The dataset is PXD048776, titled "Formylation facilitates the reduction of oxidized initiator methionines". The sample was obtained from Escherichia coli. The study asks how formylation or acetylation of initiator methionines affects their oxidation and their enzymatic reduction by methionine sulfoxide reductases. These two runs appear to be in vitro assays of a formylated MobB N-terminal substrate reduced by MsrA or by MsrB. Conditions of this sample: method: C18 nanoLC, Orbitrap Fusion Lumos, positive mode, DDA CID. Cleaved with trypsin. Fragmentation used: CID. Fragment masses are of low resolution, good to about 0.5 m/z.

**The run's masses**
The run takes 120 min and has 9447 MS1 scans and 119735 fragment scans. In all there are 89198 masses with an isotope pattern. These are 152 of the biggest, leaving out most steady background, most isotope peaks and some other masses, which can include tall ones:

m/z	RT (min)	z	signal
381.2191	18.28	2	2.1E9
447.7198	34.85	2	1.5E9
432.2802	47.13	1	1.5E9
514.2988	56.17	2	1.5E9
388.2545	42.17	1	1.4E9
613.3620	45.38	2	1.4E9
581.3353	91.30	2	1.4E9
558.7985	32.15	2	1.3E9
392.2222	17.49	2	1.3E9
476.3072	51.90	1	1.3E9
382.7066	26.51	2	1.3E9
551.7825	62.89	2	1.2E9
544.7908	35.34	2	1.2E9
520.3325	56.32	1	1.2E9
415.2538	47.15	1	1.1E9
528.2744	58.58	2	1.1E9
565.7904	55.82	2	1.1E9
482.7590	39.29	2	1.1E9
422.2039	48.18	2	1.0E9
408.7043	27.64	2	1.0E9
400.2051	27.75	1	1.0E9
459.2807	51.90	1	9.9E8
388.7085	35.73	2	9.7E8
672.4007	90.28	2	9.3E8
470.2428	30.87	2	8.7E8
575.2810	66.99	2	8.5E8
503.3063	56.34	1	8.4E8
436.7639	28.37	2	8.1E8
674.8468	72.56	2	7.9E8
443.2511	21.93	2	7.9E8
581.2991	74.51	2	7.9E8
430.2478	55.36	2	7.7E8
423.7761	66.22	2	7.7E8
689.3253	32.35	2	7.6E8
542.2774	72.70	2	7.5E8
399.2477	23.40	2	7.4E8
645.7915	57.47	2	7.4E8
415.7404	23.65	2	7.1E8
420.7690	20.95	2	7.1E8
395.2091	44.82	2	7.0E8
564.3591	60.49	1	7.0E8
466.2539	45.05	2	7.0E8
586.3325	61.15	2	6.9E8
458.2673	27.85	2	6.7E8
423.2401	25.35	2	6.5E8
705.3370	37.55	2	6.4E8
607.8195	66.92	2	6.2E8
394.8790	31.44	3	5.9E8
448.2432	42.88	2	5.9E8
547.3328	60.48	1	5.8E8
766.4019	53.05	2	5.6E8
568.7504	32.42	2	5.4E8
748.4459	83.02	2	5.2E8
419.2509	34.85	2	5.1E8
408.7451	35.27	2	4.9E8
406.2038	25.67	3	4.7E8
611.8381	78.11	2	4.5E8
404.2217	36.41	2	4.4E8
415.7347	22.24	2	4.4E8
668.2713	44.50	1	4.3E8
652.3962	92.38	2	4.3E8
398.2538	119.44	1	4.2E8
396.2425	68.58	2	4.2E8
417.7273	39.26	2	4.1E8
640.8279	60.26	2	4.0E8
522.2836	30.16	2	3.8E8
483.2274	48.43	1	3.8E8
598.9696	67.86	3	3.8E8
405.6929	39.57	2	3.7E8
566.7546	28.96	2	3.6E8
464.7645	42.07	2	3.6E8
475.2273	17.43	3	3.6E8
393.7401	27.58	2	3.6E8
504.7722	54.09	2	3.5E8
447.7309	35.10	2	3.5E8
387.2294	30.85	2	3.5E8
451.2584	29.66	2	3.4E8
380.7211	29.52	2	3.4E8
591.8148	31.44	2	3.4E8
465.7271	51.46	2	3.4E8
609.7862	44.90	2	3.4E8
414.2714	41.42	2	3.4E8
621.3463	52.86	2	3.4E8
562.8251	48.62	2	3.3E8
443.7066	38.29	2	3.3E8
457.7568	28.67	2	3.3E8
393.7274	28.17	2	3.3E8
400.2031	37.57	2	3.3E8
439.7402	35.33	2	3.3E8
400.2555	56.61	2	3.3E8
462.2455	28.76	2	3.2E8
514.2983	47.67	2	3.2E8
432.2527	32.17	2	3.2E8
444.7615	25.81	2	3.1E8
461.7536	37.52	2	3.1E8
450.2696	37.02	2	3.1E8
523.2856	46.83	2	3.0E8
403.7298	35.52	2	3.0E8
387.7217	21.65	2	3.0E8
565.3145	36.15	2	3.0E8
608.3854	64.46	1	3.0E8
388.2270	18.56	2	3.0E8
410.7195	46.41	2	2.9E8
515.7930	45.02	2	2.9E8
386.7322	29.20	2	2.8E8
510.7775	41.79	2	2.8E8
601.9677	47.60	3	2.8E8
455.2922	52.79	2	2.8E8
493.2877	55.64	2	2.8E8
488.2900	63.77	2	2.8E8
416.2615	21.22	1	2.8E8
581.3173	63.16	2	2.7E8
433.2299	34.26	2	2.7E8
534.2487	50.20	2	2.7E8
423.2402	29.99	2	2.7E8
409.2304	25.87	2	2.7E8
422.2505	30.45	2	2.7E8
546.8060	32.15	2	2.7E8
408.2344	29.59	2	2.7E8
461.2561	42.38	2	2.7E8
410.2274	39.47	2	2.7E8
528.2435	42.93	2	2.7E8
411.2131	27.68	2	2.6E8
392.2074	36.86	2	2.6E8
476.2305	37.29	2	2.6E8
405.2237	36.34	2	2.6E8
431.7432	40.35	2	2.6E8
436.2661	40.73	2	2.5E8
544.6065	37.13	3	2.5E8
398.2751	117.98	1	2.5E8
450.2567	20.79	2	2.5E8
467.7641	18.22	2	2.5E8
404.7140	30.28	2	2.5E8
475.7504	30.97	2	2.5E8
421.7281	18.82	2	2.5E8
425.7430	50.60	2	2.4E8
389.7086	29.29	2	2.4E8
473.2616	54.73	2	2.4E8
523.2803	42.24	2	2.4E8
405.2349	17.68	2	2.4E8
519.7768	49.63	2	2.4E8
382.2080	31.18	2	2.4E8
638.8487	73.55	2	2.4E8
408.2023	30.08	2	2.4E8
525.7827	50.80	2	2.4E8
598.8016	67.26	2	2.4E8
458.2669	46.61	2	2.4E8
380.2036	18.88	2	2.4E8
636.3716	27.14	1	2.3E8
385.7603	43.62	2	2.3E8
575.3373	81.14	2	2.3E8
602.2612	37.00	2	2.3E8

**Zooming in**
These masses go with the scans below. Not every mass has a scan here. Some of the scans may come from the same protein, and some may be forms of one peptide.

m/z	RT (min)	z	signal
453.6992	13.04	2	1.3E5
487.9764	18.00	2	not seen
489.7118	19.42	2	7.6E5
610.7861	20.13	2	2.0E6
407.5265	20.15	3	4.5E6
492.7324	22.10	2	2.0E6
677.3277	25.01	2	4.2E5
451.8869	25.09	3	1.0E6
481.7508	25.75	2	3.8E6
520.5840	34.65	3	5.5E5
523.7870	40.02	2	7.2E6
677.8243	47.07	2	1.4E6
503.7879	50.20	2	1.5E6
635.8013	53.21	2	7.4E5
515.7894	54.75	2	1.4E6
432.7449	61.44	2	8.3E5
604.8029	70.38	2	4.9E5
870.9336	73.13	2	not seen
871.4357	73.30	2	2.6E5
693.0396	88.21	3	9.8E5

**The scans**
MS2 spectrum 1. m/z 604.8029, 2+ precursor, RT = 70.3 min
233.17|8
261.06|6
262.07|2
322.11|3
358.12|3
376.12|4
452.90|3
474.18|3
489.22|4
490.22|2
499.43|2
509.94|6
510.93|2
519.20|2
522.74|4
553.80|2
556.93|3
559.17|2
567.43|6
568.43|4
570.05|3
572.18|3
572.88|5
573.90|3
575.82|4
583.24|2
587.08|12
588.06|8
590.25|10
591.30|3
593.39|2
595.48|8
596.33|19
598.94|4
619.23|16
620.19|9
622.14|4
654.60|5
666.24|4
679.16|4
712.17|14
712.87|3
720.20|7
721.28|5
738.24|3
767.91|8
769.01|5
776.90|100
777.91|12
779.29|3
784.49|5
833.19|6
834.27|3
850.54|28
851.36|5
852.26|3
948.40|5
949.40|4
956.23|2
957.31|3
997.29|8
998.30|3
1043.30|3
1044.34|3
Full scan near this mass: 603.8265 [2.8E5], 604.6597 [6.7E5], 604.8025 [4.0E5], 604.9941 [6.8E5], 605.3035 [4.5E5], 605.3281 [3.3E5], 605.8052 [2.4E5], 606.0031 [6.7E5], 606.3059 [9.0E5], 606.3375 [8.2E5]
Fragment annotation: y2 +FR (322.11), y5 +PAE (619.23), y6 +T (720.20), y8 +DL (948.40), b2 +M(+15.99)L (261.06), b3 +D (376.12), b4 +L (489.22), b5 +T (590.25), b3-H2O (358.12), b5-H2O (572.18), a2 (233.17), b5 isotope (591.30)
Sequence: M(+15.99)LDLTPAEFR (0.99)
Protein: Transcriptional regulatory protein BaeR (baeR, P69228)

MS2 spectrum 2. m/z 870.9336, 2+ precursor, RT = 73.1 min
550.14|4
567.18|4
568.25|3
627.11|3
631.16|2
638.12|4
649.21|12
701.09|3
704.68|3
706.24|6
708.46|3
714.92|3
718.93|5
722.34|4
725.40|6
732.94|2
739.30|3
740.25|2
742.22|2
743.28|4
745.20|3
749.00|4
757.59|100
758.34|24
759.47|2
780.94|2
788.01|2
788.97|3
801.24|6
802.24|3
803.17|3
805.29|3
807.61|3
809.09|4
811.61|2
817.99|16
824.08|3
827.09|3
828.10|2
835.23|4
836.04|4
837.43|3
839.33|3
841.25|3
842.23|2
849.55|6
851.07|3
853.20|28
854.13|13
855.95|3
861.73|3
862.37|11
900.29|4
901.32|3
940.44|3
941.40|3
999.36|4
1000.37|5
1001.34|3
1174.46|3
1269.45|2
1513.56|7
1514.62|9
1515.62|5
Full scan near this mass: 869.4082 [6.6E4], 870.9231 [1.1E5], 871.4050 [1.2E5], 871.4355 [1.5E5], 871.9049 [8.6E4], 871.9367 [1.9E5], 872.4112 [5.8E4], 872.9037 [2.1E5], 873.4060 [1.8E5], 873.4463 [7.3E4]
Fragment annotation: y5 (567.18), y6 +A (638.12), y7 +Y (801.24), y8 +V (900.29), y9 +V (999.36), y12 +GNV (1269.45), y14 +PF (1513.56), y14 2+ (757.59), b7 (742.22), b9 +VV (940.44), b11 +YA (1174.46), b7-NH3 (725.40), y7 isotope (802.24), y8 isotope (901.32), y14 isotope (1514.62)
Sequence: VQPFGNVVVYADM(+15.99)TGK (0.99)
Protein: Protein UshA (ushA, P07024)

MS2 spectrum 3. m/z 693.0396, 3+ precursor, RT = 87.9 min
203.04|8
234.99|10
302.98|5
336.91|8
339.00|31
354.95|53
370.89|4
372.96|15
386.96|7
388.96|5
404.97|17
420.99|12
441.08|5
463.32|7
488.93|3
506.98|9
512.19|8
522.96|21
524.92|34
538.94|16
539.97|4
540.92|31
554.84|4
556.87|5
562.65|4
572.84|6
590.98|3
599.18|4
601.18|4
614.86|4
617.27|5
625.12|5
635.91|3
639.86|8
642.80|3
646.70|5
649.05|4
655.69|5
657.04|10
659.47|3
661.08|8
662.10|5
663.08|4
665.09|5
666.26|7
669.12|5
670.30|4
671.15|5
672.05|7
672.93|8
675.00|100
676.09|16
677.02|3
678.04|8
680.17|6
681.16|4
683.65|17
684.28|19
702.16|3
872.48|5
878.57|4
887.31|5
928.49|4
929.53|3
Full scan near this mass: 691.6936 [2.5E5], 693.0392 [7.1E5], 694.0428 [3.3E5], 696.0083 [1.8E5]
Fragment annotation: -
Sequence: not identified

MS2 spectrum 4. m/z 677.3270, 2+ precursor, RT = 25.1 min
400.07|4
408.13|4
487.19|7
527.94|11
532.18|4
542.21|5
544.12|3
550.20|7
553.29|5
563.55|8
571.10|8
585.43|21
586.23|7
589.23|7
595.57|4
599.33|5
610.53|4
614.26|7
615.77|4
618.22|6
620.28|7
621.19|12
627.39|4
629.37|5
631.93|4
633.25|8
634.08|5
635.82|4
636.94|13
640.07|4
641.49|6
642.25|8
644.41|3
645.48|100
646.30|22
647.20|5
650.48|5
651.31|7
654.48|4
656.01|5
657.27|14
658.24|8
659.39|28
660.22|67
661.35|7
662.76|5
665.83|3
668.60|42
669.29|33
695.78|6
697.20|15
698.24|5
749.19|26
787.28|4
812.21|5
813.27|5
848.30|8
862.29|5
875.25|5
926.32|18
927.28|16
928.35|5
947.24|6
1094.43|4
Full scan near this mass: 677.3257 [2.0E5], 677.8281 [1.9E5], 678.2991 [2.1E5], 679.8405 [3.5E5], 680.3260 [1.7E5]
Fragment annotation: y3 +M(+15.99)NK (408.13), y5 +AA (550.20), y6 +F (697.20), y7 +D (812.21), y8 +N (926.32), y9 2+ +K (527.94), y10 2+ +D (585.43), y11 2+ +A (621.19), b5 (542.21), b6 +D (657.27), b8 +FA (875.25), y5-H2O (532.18), b7-NH3 (787.28), parent-H2O 2+ (668.60), parent-NH3 2+ (669.29), y6 isotope (698.24)
Sequence: LADKNDFAAM(+15.99)NK (0.99)
Protein: RutC family protein YoaB (yoaB, P0AEB7)

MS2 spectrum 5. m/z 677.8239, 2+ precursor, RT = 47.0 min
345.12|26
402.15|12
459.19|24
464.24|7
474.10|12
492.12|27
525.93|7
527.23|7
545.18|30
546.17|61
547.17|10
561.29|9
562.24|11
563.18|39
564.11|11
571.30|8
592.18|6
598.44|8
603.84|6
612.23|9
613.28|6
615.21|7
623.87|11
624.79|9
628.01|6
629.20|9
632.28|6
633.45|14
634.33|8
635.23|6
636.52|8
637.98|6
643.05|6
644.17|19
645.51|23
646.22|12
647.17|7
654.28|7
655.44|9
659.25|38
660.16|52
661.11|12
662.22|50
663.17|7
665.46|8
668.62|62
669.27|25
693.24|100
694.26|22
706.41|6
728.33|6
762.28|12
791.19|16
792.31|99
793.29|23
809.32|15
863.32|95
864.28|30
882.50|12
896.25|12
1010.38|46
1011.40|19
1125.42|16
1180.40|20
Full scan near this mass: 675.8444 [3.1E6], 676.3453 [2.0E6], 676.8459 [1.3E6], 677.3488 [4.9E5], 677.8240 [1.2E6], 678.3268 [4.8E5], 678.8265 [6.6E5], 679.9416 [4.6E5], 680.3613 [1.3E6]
Fragment annotation: y4 (402.15), y5 +G (459.19), y6 +S (546.17), y7 +M(+15.99) (693.24), y8 +V (792.31), y9 +A (863.32), y10 +F (1010.38), y11 +D (1125.42), b5 (492.12), b6 +A (563.18), b7 +V (662.22), b8 +M(+15.99) (809.32), b9 +S (896.25), b13 (1180.40), b5-H2O (474.10), b6-H2O (545.18), b7-H2O (644.17), b8-H2O (791.19), a5 (464.24), y3 or b4 (345.12), parent-H2O 2+ (668.62), y6 isotope (547.17), b6 isotope (564.11), b7 isotope (663.17), y7 isotope (694.26), y8 isotope (793.29), y9 isotope (864.28), y10 isotope (1011.40)
Sequence: TGADFAVM(+15.99)SGGGIR (0.99)
Protein: Protein UshA (ushA, P07024)

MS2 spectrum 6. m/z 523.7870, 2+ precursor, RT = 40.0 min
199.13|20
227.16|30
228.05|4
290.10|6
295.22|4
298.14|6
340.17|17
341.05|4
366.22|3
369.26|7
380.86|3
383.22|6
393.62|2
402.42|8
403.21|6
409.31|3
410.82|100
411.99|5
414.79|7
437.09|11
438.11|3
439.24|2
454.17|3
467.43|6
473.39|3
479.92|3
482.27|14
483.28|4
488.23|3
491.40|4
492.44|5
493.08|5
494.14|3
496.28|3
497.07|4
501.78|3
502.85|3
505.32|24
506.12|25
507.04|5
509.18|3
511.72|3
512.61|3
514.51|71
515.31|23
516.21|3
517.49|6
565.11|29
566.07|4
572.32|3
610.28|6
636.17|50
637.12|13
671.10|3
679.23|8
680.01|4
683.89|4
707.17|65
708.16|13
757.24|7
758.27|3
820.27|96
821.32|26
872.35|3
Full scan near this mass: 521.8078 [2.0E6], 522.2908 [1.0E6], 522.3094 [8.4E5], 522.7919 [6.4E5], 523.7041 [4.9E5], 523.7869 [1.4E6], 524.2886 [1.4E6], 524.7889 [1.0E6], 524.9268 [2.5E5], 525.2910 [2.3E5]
Fragment annotation: y2 +DR (290.10), y3 +M(+15.99) (437.09), y4 +Q (565.11), y5 +A (636.17), y6 +A (707.17), y7 +L (820.27), y7 2+ (410.82), b2 +LI (227.16), b3 +L (340.17), b5 +AA (482.27), b6 +Q (610.28), b7 +M(+15.99) (757.24), b8 +D (872.35), a2 (199.13), a4 (383.22), parent-H2O 2+ (514.51), y3 isotope (438.11), b5 isotope (483.28), y4 isotope (566.07), y5 isotope (637.12), y6 isotope (708.16), b7 isotope (758.27), y7 isotope (821.32)
Sequence: LILAAQM(+15.99)DR (0.99)
Protein: Protein UshA (ushA, P07024)

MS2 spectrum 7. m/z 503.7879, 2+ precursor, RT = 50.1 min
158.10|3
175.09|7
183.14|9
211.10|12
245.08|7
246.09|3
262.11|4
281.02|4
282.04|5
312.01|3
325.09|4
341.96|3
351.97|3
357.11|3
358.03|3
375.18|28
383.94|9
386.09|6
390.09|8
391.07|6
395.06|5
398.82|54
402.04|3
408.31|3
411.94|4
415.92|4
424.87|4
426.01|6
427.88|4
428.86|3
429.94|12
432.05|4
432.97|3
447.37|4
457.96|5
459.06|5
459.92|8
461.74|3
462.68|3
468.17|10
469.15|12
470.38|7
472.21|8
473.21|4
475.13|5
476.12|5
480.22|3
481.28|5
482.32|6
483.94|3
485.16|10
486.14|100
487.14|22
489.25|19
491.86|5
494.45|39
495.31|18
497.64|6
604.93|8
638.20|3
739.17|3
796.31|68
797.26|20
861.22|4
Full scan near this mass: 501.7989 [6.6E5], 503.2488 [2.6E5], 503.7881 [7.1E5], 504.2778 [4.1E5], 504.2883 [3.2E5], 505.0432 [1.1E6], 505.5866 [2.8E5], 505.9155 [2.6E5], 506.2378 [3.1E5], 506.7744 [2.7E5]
Fragment annotation: y1 +R (175.09), y2 +A (246.09), y3 +E (375.18), y4 +P (472.21), y7 +PNL (796.31), y7 2+ (398.82), b2 +PI (211.10), y1-NH3 (158.10), y3-H2O (357.11), a2 (183.14), parent-H2O 2+ (494.45), y4 isotope (473.21), y7 isotope (797.26)
Sequence: PIPNLPEAR (0.90)
Protein: Ribonuclease I (rna, P21338)

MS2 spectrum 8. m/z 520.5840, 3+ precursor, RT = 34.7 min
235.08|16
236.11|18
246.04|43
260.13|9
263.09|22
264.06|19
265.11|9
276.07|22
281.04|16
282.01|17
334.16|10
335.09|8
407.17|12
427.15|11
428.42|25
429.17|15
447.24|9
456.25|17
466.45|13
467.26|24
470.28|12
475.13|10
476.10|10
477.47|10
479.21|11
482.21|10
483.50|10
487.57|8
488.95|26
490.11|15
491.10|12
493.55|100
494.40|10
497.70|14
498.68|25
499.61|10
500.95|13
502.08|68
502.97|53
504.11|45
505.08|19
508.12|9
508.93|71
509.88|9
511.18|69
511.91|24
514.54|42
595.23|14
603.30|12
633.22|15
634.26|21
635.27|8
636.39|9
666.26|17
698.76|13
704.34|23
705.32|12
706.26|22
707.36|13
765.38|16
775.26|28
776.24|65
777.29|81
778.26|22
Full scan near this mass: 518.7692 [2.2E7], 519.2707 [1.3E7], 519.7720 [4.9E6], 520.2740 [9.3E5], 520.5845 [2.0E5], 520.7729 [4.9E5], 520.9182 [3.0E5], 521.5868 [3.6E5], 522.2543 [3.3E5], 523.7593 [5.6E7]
Fragment annotation: y2 +LK (260.13), y5 +LTE (603.30), y6 +T (704.34), y8 2+ +NM(+15.99) (483.50), b5 (595.23), b8 2+ +NM(+15.99)T (479.21), parent-H2O 3+ (514.54), y6 isotope (705.32)
Sequence: HAEQENM(+15.99)TLTELK (0.90)
Protein: N(4)-acetylcytidine amidohydrolase (yqfB, P67604)

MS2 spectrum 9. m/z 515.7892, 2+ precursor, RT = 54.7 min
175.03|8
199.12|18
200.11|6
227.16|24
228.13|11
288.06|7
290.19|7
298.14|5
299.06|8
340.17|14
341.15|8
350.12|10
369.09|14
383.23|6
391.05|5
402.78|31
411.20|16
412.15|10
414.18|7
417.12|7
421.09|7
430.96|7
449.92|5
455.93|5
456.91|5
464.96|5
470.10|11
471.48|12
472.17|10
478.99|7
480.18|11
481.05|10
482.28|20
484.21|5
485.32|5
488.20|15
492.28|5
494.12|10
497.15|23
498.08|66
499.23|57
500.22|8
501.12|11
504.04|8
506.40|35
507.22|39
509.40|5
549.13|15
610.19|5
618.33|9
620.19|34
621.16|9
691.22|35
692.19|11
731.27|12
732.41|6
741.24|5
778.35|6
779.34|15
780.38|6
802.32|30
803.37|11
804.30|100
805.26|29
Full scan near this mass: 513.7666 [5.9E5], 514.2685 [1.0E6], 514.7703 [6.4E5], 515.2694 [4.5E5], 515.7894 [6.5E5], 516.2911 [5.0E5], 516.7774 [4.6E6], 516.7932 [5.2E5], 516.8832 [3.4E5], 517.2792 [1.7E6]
Relative to scan 6, this peptide measures about 16.00 Da lighter. Shared peaks include scan 6's b2, b3, b5, b6 and y2. Moved by the same mass: scan 6's b7 to 741.24, y3 to 421.09, y4 to 549.13, y5 to 620.19, y6 to 691.22.
Fragment annotation: y1 +R (175.03), y2 +D (290.19), y3 +M (421.09), y4 +Q (549.13), y5 +A (620.19), y6 +A (691.22), y7 +L (804.30), y7 2+ (402.78), b2 +LI (227.16), b3 +L (340.17), b4 +A (411.20), b5 +A (482.28), b6 +Q (610.19), b7 +M (741.24), a2 (199.12), a4 (383.23), parent-H2O 2+ (506.40), y5 isotope (621.16), y6 isotope (692.19), y7 isotope (805.26)
Sequence: LILAAQMDR (0.99)
Protein: Protein UshA (ushA, P07024)

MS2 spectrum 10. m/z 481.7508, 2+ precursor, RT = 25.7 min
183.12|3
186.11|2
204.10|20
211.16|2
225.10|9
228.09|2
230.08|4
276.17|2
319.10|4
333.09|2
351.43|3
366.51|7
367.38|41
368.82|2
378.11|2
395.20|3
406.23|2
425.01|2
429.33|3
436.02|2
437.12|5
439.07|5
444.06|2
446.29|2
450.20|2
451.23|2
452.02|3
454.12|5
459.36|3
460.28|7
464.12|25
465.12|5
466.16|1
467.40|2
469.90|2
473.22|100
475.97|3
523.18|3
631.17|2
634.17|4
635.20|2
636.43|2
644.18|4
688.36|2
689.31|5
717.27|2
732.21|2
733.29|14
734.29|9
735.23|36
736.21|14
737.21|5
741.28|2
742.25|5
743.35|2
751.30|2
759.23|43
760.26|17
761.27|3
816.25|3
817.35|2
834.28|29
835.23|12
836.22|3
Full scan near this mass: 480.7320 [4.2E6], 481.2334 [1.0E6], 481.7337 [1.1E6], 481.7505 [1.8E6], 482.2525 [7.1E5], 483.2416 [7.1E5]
Fragment annotation: y2 +GK (204.10), y3 +D (319.10), y4 2+ +E (225.10), y5 +W (634.17), y6 +T (735.23), y7 +V (834.28), b2 +KV (228.09), b5 +TWE (644.18), b6 +D (759.23), y2-H2O (186.11), y6-H2O (717.27), b2-NH3 (211.16), b6-H2O (741.28), b6-NH3 (742.25), y5 isotope (635.20), y6 isotope (736.21), b6-NH3 isotope (743.35), b6 isotope (760.26), y7 isotope (835.23)
Sequence: KVTWEDGK (0.99)
Protein: Protein UshA (ushA, P07024)

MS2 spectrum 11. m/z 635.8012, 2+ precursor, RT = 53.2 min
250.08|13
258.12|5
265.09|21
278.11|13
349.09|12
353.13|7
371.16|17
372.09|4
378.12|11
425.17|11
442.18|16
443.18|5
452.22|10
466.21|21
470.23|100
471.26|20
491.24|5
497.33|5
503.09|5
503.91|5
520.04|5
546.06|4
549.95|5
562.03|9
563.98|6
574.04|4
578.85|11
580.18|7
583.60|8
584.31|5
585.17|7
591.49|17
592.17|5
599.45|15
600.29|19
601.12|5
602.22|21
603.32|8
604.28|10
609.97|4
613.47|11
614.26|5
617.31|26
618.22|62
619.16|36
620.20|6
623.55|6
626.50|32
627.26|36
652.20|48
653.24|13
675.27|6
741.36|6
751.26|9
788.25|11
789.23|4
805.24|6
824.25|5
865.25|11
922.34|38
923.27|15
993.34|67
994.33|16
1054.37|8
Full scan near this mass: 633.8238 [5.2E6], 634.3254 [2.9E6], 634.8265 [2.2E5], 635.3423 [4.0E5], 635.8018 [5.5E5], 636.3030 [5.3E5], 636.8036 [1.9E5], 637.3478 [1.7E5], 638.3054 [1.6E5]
Fragment annotation: y3 +YQR (466.21), y4 +W (652.20), y5 +V (751.26), y6 +N (865.25), y7 +G (922.34), y8 +A (993.34), y8 2+ (497.33), y9 2+ +Y (578.85), b2 +NY (278.11), b3 +A (349.09), b5 +GN (520.04), b7 +VW (805.24), b5-NH3 (503.09), b6-NH3 (602.22), b7-NH3 (788.25), a2 (250.08), a4 (378.12), parent-H2O 2+ (626.50), b6-NH3 isotope (603.32), y4 isotope (653.24), b7-NH3 isotope (789.23), y7 isotope (923.27), y8 isotope (994.33)
Sequence: NYAGNVWYQR (0.99)
Protein: Beta-glucuronidase (uidA, P05804)

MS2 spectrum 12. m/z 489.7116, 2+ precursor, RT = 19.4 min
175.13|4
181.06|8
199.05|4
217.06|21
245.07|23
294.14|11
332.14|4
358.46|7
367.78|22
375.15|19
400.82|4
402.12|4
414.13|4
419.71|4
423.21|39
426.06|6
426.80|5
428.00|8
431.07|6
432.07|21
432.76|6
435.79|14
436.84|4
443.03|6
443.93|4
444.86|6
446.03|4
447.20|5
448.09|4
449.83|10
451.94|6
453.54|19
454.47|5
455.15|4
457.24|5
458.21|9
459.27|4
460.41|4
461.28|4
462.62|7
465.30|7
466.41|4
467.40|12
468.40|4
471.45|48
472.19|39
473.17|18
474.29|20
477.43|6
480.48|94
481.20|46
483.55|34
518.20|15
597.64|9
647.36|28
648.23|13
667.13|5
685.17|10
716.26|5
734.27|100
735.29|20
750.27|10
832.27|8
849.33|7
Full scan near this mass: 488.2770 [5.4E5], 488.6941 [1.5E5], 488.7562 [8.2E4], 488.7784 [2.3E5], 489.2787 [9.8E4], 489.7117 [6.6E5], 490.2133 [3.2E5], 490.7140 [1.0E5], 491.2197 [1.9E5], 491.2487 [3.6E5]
Fragment annotation: y2 +FK (294.14), y4 +SH (518.20), y5 +E (647.36), y6 +S (734.27), y6 2+ (367.78), y7 2+ +E (432.07), b2 +DE (245.07), b3 +S (332.14), b6 +ESH (685.17), b7 +F (832.27), y3-NH3 (414.13), y6-H2O (716.26), y7-H2O 2+ (423.21), b4-H2O (443.03), b6-H2O (667.13), a2 (217.06), parent-H2O 2+ (480.48), y5 isotope (648.23), y6 isotope (735.29)
Sequence: DESESHFK (0.99)
Protein: N(4)-acetylcytidine amidohydrolase (yqfB, P67604)

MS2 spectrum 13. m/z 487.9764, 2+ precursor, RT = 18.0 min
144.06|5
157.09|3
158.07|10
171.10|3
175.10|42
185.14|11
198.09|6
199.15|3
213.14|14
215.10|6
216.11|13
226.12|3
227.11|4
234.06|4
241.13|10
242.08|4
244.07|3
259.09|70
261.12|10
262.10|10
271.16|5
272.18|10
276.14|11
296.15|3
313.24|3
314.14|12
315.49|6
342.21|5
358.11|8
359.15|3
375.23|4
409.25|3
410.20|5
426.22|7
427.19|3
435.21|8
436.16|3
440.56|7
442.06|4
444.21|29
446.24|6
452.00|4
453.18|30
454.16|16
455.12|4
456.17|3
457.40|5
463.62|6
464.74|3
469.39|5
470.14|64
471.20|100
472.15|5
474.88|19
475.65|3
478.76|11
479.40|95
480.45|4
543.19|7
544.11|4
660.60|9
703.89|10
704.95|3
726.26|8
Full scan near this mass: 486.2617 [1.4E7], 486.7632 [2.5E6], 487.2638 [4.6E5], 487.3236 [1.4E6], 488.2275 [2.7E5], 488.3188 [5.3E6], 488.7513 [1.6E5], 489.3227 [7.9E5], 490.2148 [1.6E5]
Fragment annotation: -
Sequence: unknown

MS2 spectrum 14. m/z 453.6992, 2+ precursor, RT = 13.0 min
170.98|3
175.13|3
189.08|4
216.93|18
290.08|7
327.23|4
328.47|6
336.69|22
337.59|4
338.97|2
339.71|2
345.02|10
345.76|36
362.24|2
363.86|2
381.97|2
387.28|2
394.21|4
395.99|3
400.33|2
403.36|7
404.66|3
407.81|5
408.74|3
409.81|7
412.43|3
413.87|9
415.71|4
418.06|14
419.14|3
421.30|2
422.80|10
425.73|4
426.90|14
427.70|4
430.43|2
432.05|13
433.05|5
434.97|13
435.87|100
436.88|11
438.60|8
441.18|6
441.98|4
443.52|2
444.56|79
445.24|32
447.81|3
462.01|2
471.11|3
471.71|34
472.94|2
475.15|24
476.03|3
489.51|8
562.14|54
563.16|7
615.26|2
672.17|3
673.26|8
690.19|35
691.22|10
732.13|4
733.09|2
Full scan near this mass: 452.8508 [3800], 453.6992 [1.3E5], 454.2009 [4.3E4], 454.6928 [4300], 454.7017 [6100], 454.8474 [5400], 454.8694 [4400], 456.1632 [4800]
Fragment annotation: y1 +R (175.13), y2 +D (290.08), y3 +Q (418.06), y4 +G (475.15), y5 +S (562.14), y6 +Q (690.19), y6 2+ (345.76), b2 +TD (216.93), b3 +Q (345.02), b4 +S (432.05), b7 +GQD (732.13), y6-H2O (672.17), y6-H2O 2+ (336.69), b5-H2O (471.11), parent-H2O 2+ (444.56), y3 isotope (419.14), y4 isotope (476.03), y5 isotope (563.16), y6 isotope (691.22), b7 isotope (733.09)
Sequence: TDQSGQDR (0.99)
Protein: Single-stranded DNA-binding protein (ssb, P0AGE2)

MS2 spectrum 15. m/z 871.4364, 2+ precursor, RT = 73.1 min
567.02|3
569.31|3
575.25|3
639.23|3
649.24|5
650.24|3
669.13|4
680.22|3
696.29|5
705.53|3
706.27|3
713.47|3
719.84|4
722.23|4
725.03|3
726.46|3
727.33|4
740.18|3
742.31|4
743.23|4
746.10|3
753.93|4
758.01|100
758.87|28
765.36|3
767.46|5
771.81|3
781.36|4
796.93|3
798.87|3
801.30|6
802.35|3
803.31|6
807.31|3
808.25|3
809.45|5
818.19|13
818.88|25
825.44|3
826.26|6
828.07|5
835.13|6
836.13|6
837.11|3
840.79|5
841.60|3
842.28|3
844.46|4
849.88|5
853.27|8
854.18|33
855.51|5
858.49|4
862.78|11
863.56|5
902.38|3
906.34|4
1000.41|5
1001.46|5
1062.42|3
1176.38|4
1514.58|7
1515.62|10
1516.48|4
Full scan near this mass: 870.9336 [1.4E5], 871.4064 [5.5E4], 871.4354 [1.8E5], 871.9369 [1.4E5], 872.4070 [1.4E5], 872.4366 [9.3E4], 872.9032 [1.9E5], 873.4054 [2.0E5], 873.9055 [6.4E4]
Fragment annotation: y7 (801.30), y14 (1514.58), y14 2+ (758.01), b7 (743.23), b7-NH3 (726.46), b8-NH3 (825.44), y7 isotope (802.35)
Sequence: VQPFGN(+0.98)VVVYADM(+15.99)TGK (0.20); NAREDRLFGDAFAFI (0.05); VQPFGNVVVYADM(+15.99)TGK picked at isotope +1 (0.05)
Protein: Protein UshA (ushA, P07024), if the peptide is right

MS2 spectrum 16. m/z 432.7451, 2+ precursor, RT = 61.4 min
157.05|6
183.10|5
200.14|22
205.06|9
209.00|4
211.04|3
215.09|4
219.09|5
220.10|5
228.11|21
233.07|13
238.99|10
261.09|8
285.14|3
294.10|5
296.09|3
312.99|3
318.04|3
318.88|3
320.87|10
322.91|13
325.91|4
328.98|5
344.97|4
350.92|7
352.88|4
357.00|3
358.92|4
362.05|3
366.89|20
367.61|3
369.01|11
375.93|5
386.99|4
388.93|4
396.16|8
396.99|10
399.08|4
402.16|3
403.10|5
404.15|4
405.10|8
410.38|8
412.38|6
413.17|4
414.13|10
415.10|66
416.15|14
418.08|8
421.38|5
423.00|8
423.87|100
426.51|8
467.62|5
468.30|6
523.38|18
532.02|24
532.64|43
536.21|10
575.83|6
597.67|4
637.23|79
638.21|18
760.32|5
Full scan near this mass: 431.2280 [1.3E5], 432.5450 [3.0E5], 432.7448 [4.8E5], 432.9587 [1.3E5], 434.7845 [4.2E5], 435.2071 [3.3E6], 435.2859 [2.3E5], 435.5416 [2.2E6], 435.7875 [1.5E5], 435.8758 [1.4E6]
Fragment annotation: y2 +FK (294.10), y3 +E (423.00), y4 +I (536.21), y5 +T (637.23), b2 +NL (228.11), b3 +T (328.98), y3-H2O (405.10), b2-NH3 (211.04), a2 (200.14), a4 (414.13), parent-H2O 2+ (423.87), y5 isotope (638.21)
Sequence: NLTIEFK (0.95)
Protein: Peptide transport system ATP-binding protein SapD (sapD, P0AAH6)

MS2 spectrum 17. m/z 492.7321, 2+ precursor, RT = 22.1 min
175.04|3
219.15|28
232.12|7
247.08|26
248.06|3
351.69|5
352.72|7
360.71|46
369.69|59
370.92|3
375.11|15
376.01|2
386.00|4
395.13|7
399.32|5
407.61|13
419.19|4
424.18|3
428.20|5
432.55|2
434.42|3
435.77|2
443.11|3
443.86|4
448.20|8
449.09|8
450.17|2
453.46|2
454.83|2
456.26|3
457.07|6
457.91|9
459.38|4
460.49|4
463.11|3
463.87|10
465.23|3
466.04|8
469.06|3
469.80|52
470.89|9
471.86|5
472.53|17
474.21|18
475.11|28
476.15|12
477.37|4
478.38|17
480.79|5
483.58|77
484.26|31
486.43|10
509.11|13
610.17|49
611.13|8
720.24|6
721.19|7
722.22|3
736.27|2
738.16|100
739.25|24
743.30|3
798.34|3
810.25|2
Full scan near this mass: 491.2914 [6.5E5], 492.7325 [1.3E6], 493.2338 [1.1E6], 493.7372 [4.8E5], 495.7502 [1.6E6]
Fragment annotation: y1 +R (175.04), y2 +G (232.12), y3 +M(+31.99) (395.13), y4 +N (509.11), y5 +T (610.17), y6 +Q (738.16), y6 2+ (369.69), b2 +FV (247.08), b3 +Q (375.11), b7 (810.25), y6-H2O (720.24), y6-NH3 (721.19), y6-H2O 2+ (360.71), b6-NH3 (736.27), a2 (219.15), a4 (448.20), parent-H2O 2+ (483.58), b3 isotope (376.01), y5 isotope (611.13), y6-NH3 isotope (722.22), y6 isotope (739.25)
Sequence: FVQTNM(+31.99)GR (0.90)
Protein: Protein UshA (ushA, P07024)

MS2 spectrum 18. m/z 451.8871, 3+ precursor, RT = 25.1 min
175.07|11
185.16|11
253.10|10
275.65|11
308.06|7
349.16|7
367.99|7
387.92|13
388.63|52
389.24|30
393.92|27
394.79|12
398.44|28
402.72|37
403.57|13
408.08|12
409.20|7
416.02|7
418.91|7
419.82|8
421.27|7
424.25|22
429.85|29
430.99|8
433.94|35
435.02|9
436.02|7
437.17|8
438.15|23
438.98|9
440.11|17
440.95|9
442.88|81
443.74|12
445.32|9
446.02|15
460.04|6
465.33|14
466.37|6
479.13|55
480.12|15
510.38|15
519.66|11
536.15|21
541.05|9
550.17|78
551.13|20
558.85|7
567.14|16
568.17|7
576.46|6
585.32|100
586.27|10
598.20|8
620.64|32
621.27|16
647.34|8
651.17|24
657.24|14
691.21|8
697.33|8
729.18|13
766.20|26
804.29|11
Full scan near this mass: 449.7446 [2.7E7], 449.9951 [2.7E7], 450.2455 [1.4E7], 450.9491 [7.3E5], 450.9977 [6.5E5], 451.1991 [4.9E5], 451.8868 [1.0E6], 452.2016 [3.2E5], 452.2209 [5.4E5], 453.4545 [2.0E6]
Same neutral mass as scan 4, in a different charge state and at about the same time. Shared peaks include scan 4's b6, y3, y5, y6 and y10 2+.
Fragment annotation: y3 +M(+15.99)NK (408.08), y4 +A (479.13), y5 +A (550.17), y6 +F (697.33), y6 2+ (349.16), y10 2+ (585.32), y11 2+ +A (620.64), b2 +LA (185.16), b6 (657.24), b7 +F (804.29), b7 2+ (402.72), b8 2+ +A (438.15), parent-H2O 3+ (446.02), y4 isotope (480.12), y5 isotope (551.13)
Sequence: LADKNDFAAM(+15.99)NK (0.99)
Protein: RutC family protein YoaB (yoaB, P0AEB7)

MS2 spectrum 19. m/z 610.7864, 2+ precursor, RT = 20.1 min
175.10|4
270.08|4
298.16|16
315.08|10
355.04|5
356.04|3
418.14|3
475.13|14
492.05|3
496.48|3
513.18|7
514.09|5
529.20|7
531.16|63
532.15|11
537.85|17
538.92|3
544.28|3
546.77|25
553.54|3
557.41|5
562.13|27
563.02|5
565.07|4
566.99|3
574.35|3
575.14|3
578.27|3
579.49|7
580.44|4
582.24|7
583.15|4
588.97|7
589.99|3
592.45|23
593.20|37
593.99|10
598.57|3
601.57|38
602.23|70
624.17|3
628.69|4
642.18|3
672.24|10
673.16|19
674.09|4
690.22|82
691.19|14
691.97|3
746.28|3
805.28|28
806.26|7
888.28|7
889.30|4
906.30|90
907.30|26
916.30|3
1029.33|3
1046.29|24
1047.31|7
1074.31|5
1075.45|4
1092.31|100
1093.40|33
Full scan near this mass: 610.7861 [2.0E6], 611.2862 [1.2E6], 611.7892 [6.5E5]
Relative to scan 14, the neutral mass is about 314.17 Da heavier. Shared peaks include scan 14's y1, y3, y4, y5 and y6. Shifted by that mass: scan 14's b2 to 531.16 (b4 here), b4 to 746.28 (b6 here), b7 to 1046.29 (b9 here).
Fragment annotation: y1 +R (175.10), y3 +QD (418.14), y4 +G (475.13), y5 +S (562.13), y6 +Q (690.22), y7 +D (805.28), y8 +T (906.30), y9 +W (1092.31), y9 2+ (546.77), b2 +KW (315.08), b4 +TD (531.16), b6 +QS (746.28), b9 +GQD (1046.29), y6-H2O (672.24), y6-NH3 (673.16), y8-H2O (888.28), y9-H2O (1074.31), y9-H2O 2+ (537.85), b2-NH3 (298.16), b4-H2O (513.18), b5-NH3 (642.18), b9-NH3 (1029.33), parent-H2O 2+ (601.57), b4 isotope (532.15), y5 isotope (563.02), y6-NH3 isotope (674.09), y6 isotope (691.19), y7 isotope (806.26), y8 isotope (907.30), b9 isotope (1047.31), y9-H2O isotope (1075.45), y9 isotope (1093.40)
Sequence: KWTDQSGQDR (0.99)
Protein: Single-stranded DNA-binding protein (ssb, P0AGE2)

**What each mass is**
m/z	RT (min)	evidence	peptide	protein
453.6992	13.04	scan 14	TDQSGQDR	ssb
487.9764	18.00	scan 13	unassigned	-
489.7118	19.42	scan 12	DESESHFK	yqfB
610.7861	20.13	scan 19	KWTDQSGQDR	ssb
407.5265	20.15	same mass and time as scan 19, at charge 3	KWTDQSGQDR	ssb
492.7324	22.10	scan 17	FVQTNM(+31.99)GR	ushA
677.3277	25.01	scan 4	LADKNDFAAM(+15.99)NK	yoaB
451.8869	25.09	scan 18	LADKNDFAAM(+15.99)NK	yoaB
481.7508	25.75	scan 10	KVTWEDGK	ushA
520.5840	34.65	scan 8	HAEQENM(+15.99)TLTELK	yqfB
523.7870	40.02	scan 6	LILAAQM(+15.99)DR	ushA
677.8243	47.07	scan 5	TGADFAVM(+15.99)SGGGIR	ushA
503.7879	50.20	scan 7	PIPNLPEAR	rna
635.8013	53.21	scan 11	NYAGNVWYQR	uidA
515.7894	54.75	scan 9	LILAAQMDR	ushA
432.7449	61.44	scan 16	NLTIEFK	sapD
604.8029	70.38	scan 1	M(+15.99)LDLTPAEFR	baeR
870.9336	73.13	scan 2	VQPFGNVVVYADM(+15.99)TGK	ushA
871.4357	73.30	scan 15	VQPFGN(+0.98)VVVYADM(+15.99)TGK (only a guess)	ushA, if the peptide is right
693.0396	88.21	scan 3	unassigned	-

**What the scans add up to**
- Scans 2, 5, 6, 9, 10 and 17: 5 peptides of Protein UshA (ushA, P07024). These scans cover residues 322-329, 380-410 and 426-441 of its 550 residues. Scan 15 may belong here too.
- Scans 8 and 12: 2 peptides of N(4)-acetylcytidine amidohydrolase (yqfB, P67604). These scans cover residues 27-34 and 70-82 of its 103 residues.
- Scans 14 and 19: 2 peptides of Single-stranded DNA-binding protein (ssb, P0AGE2). These scans cover residues 88-97 of its 178 residues.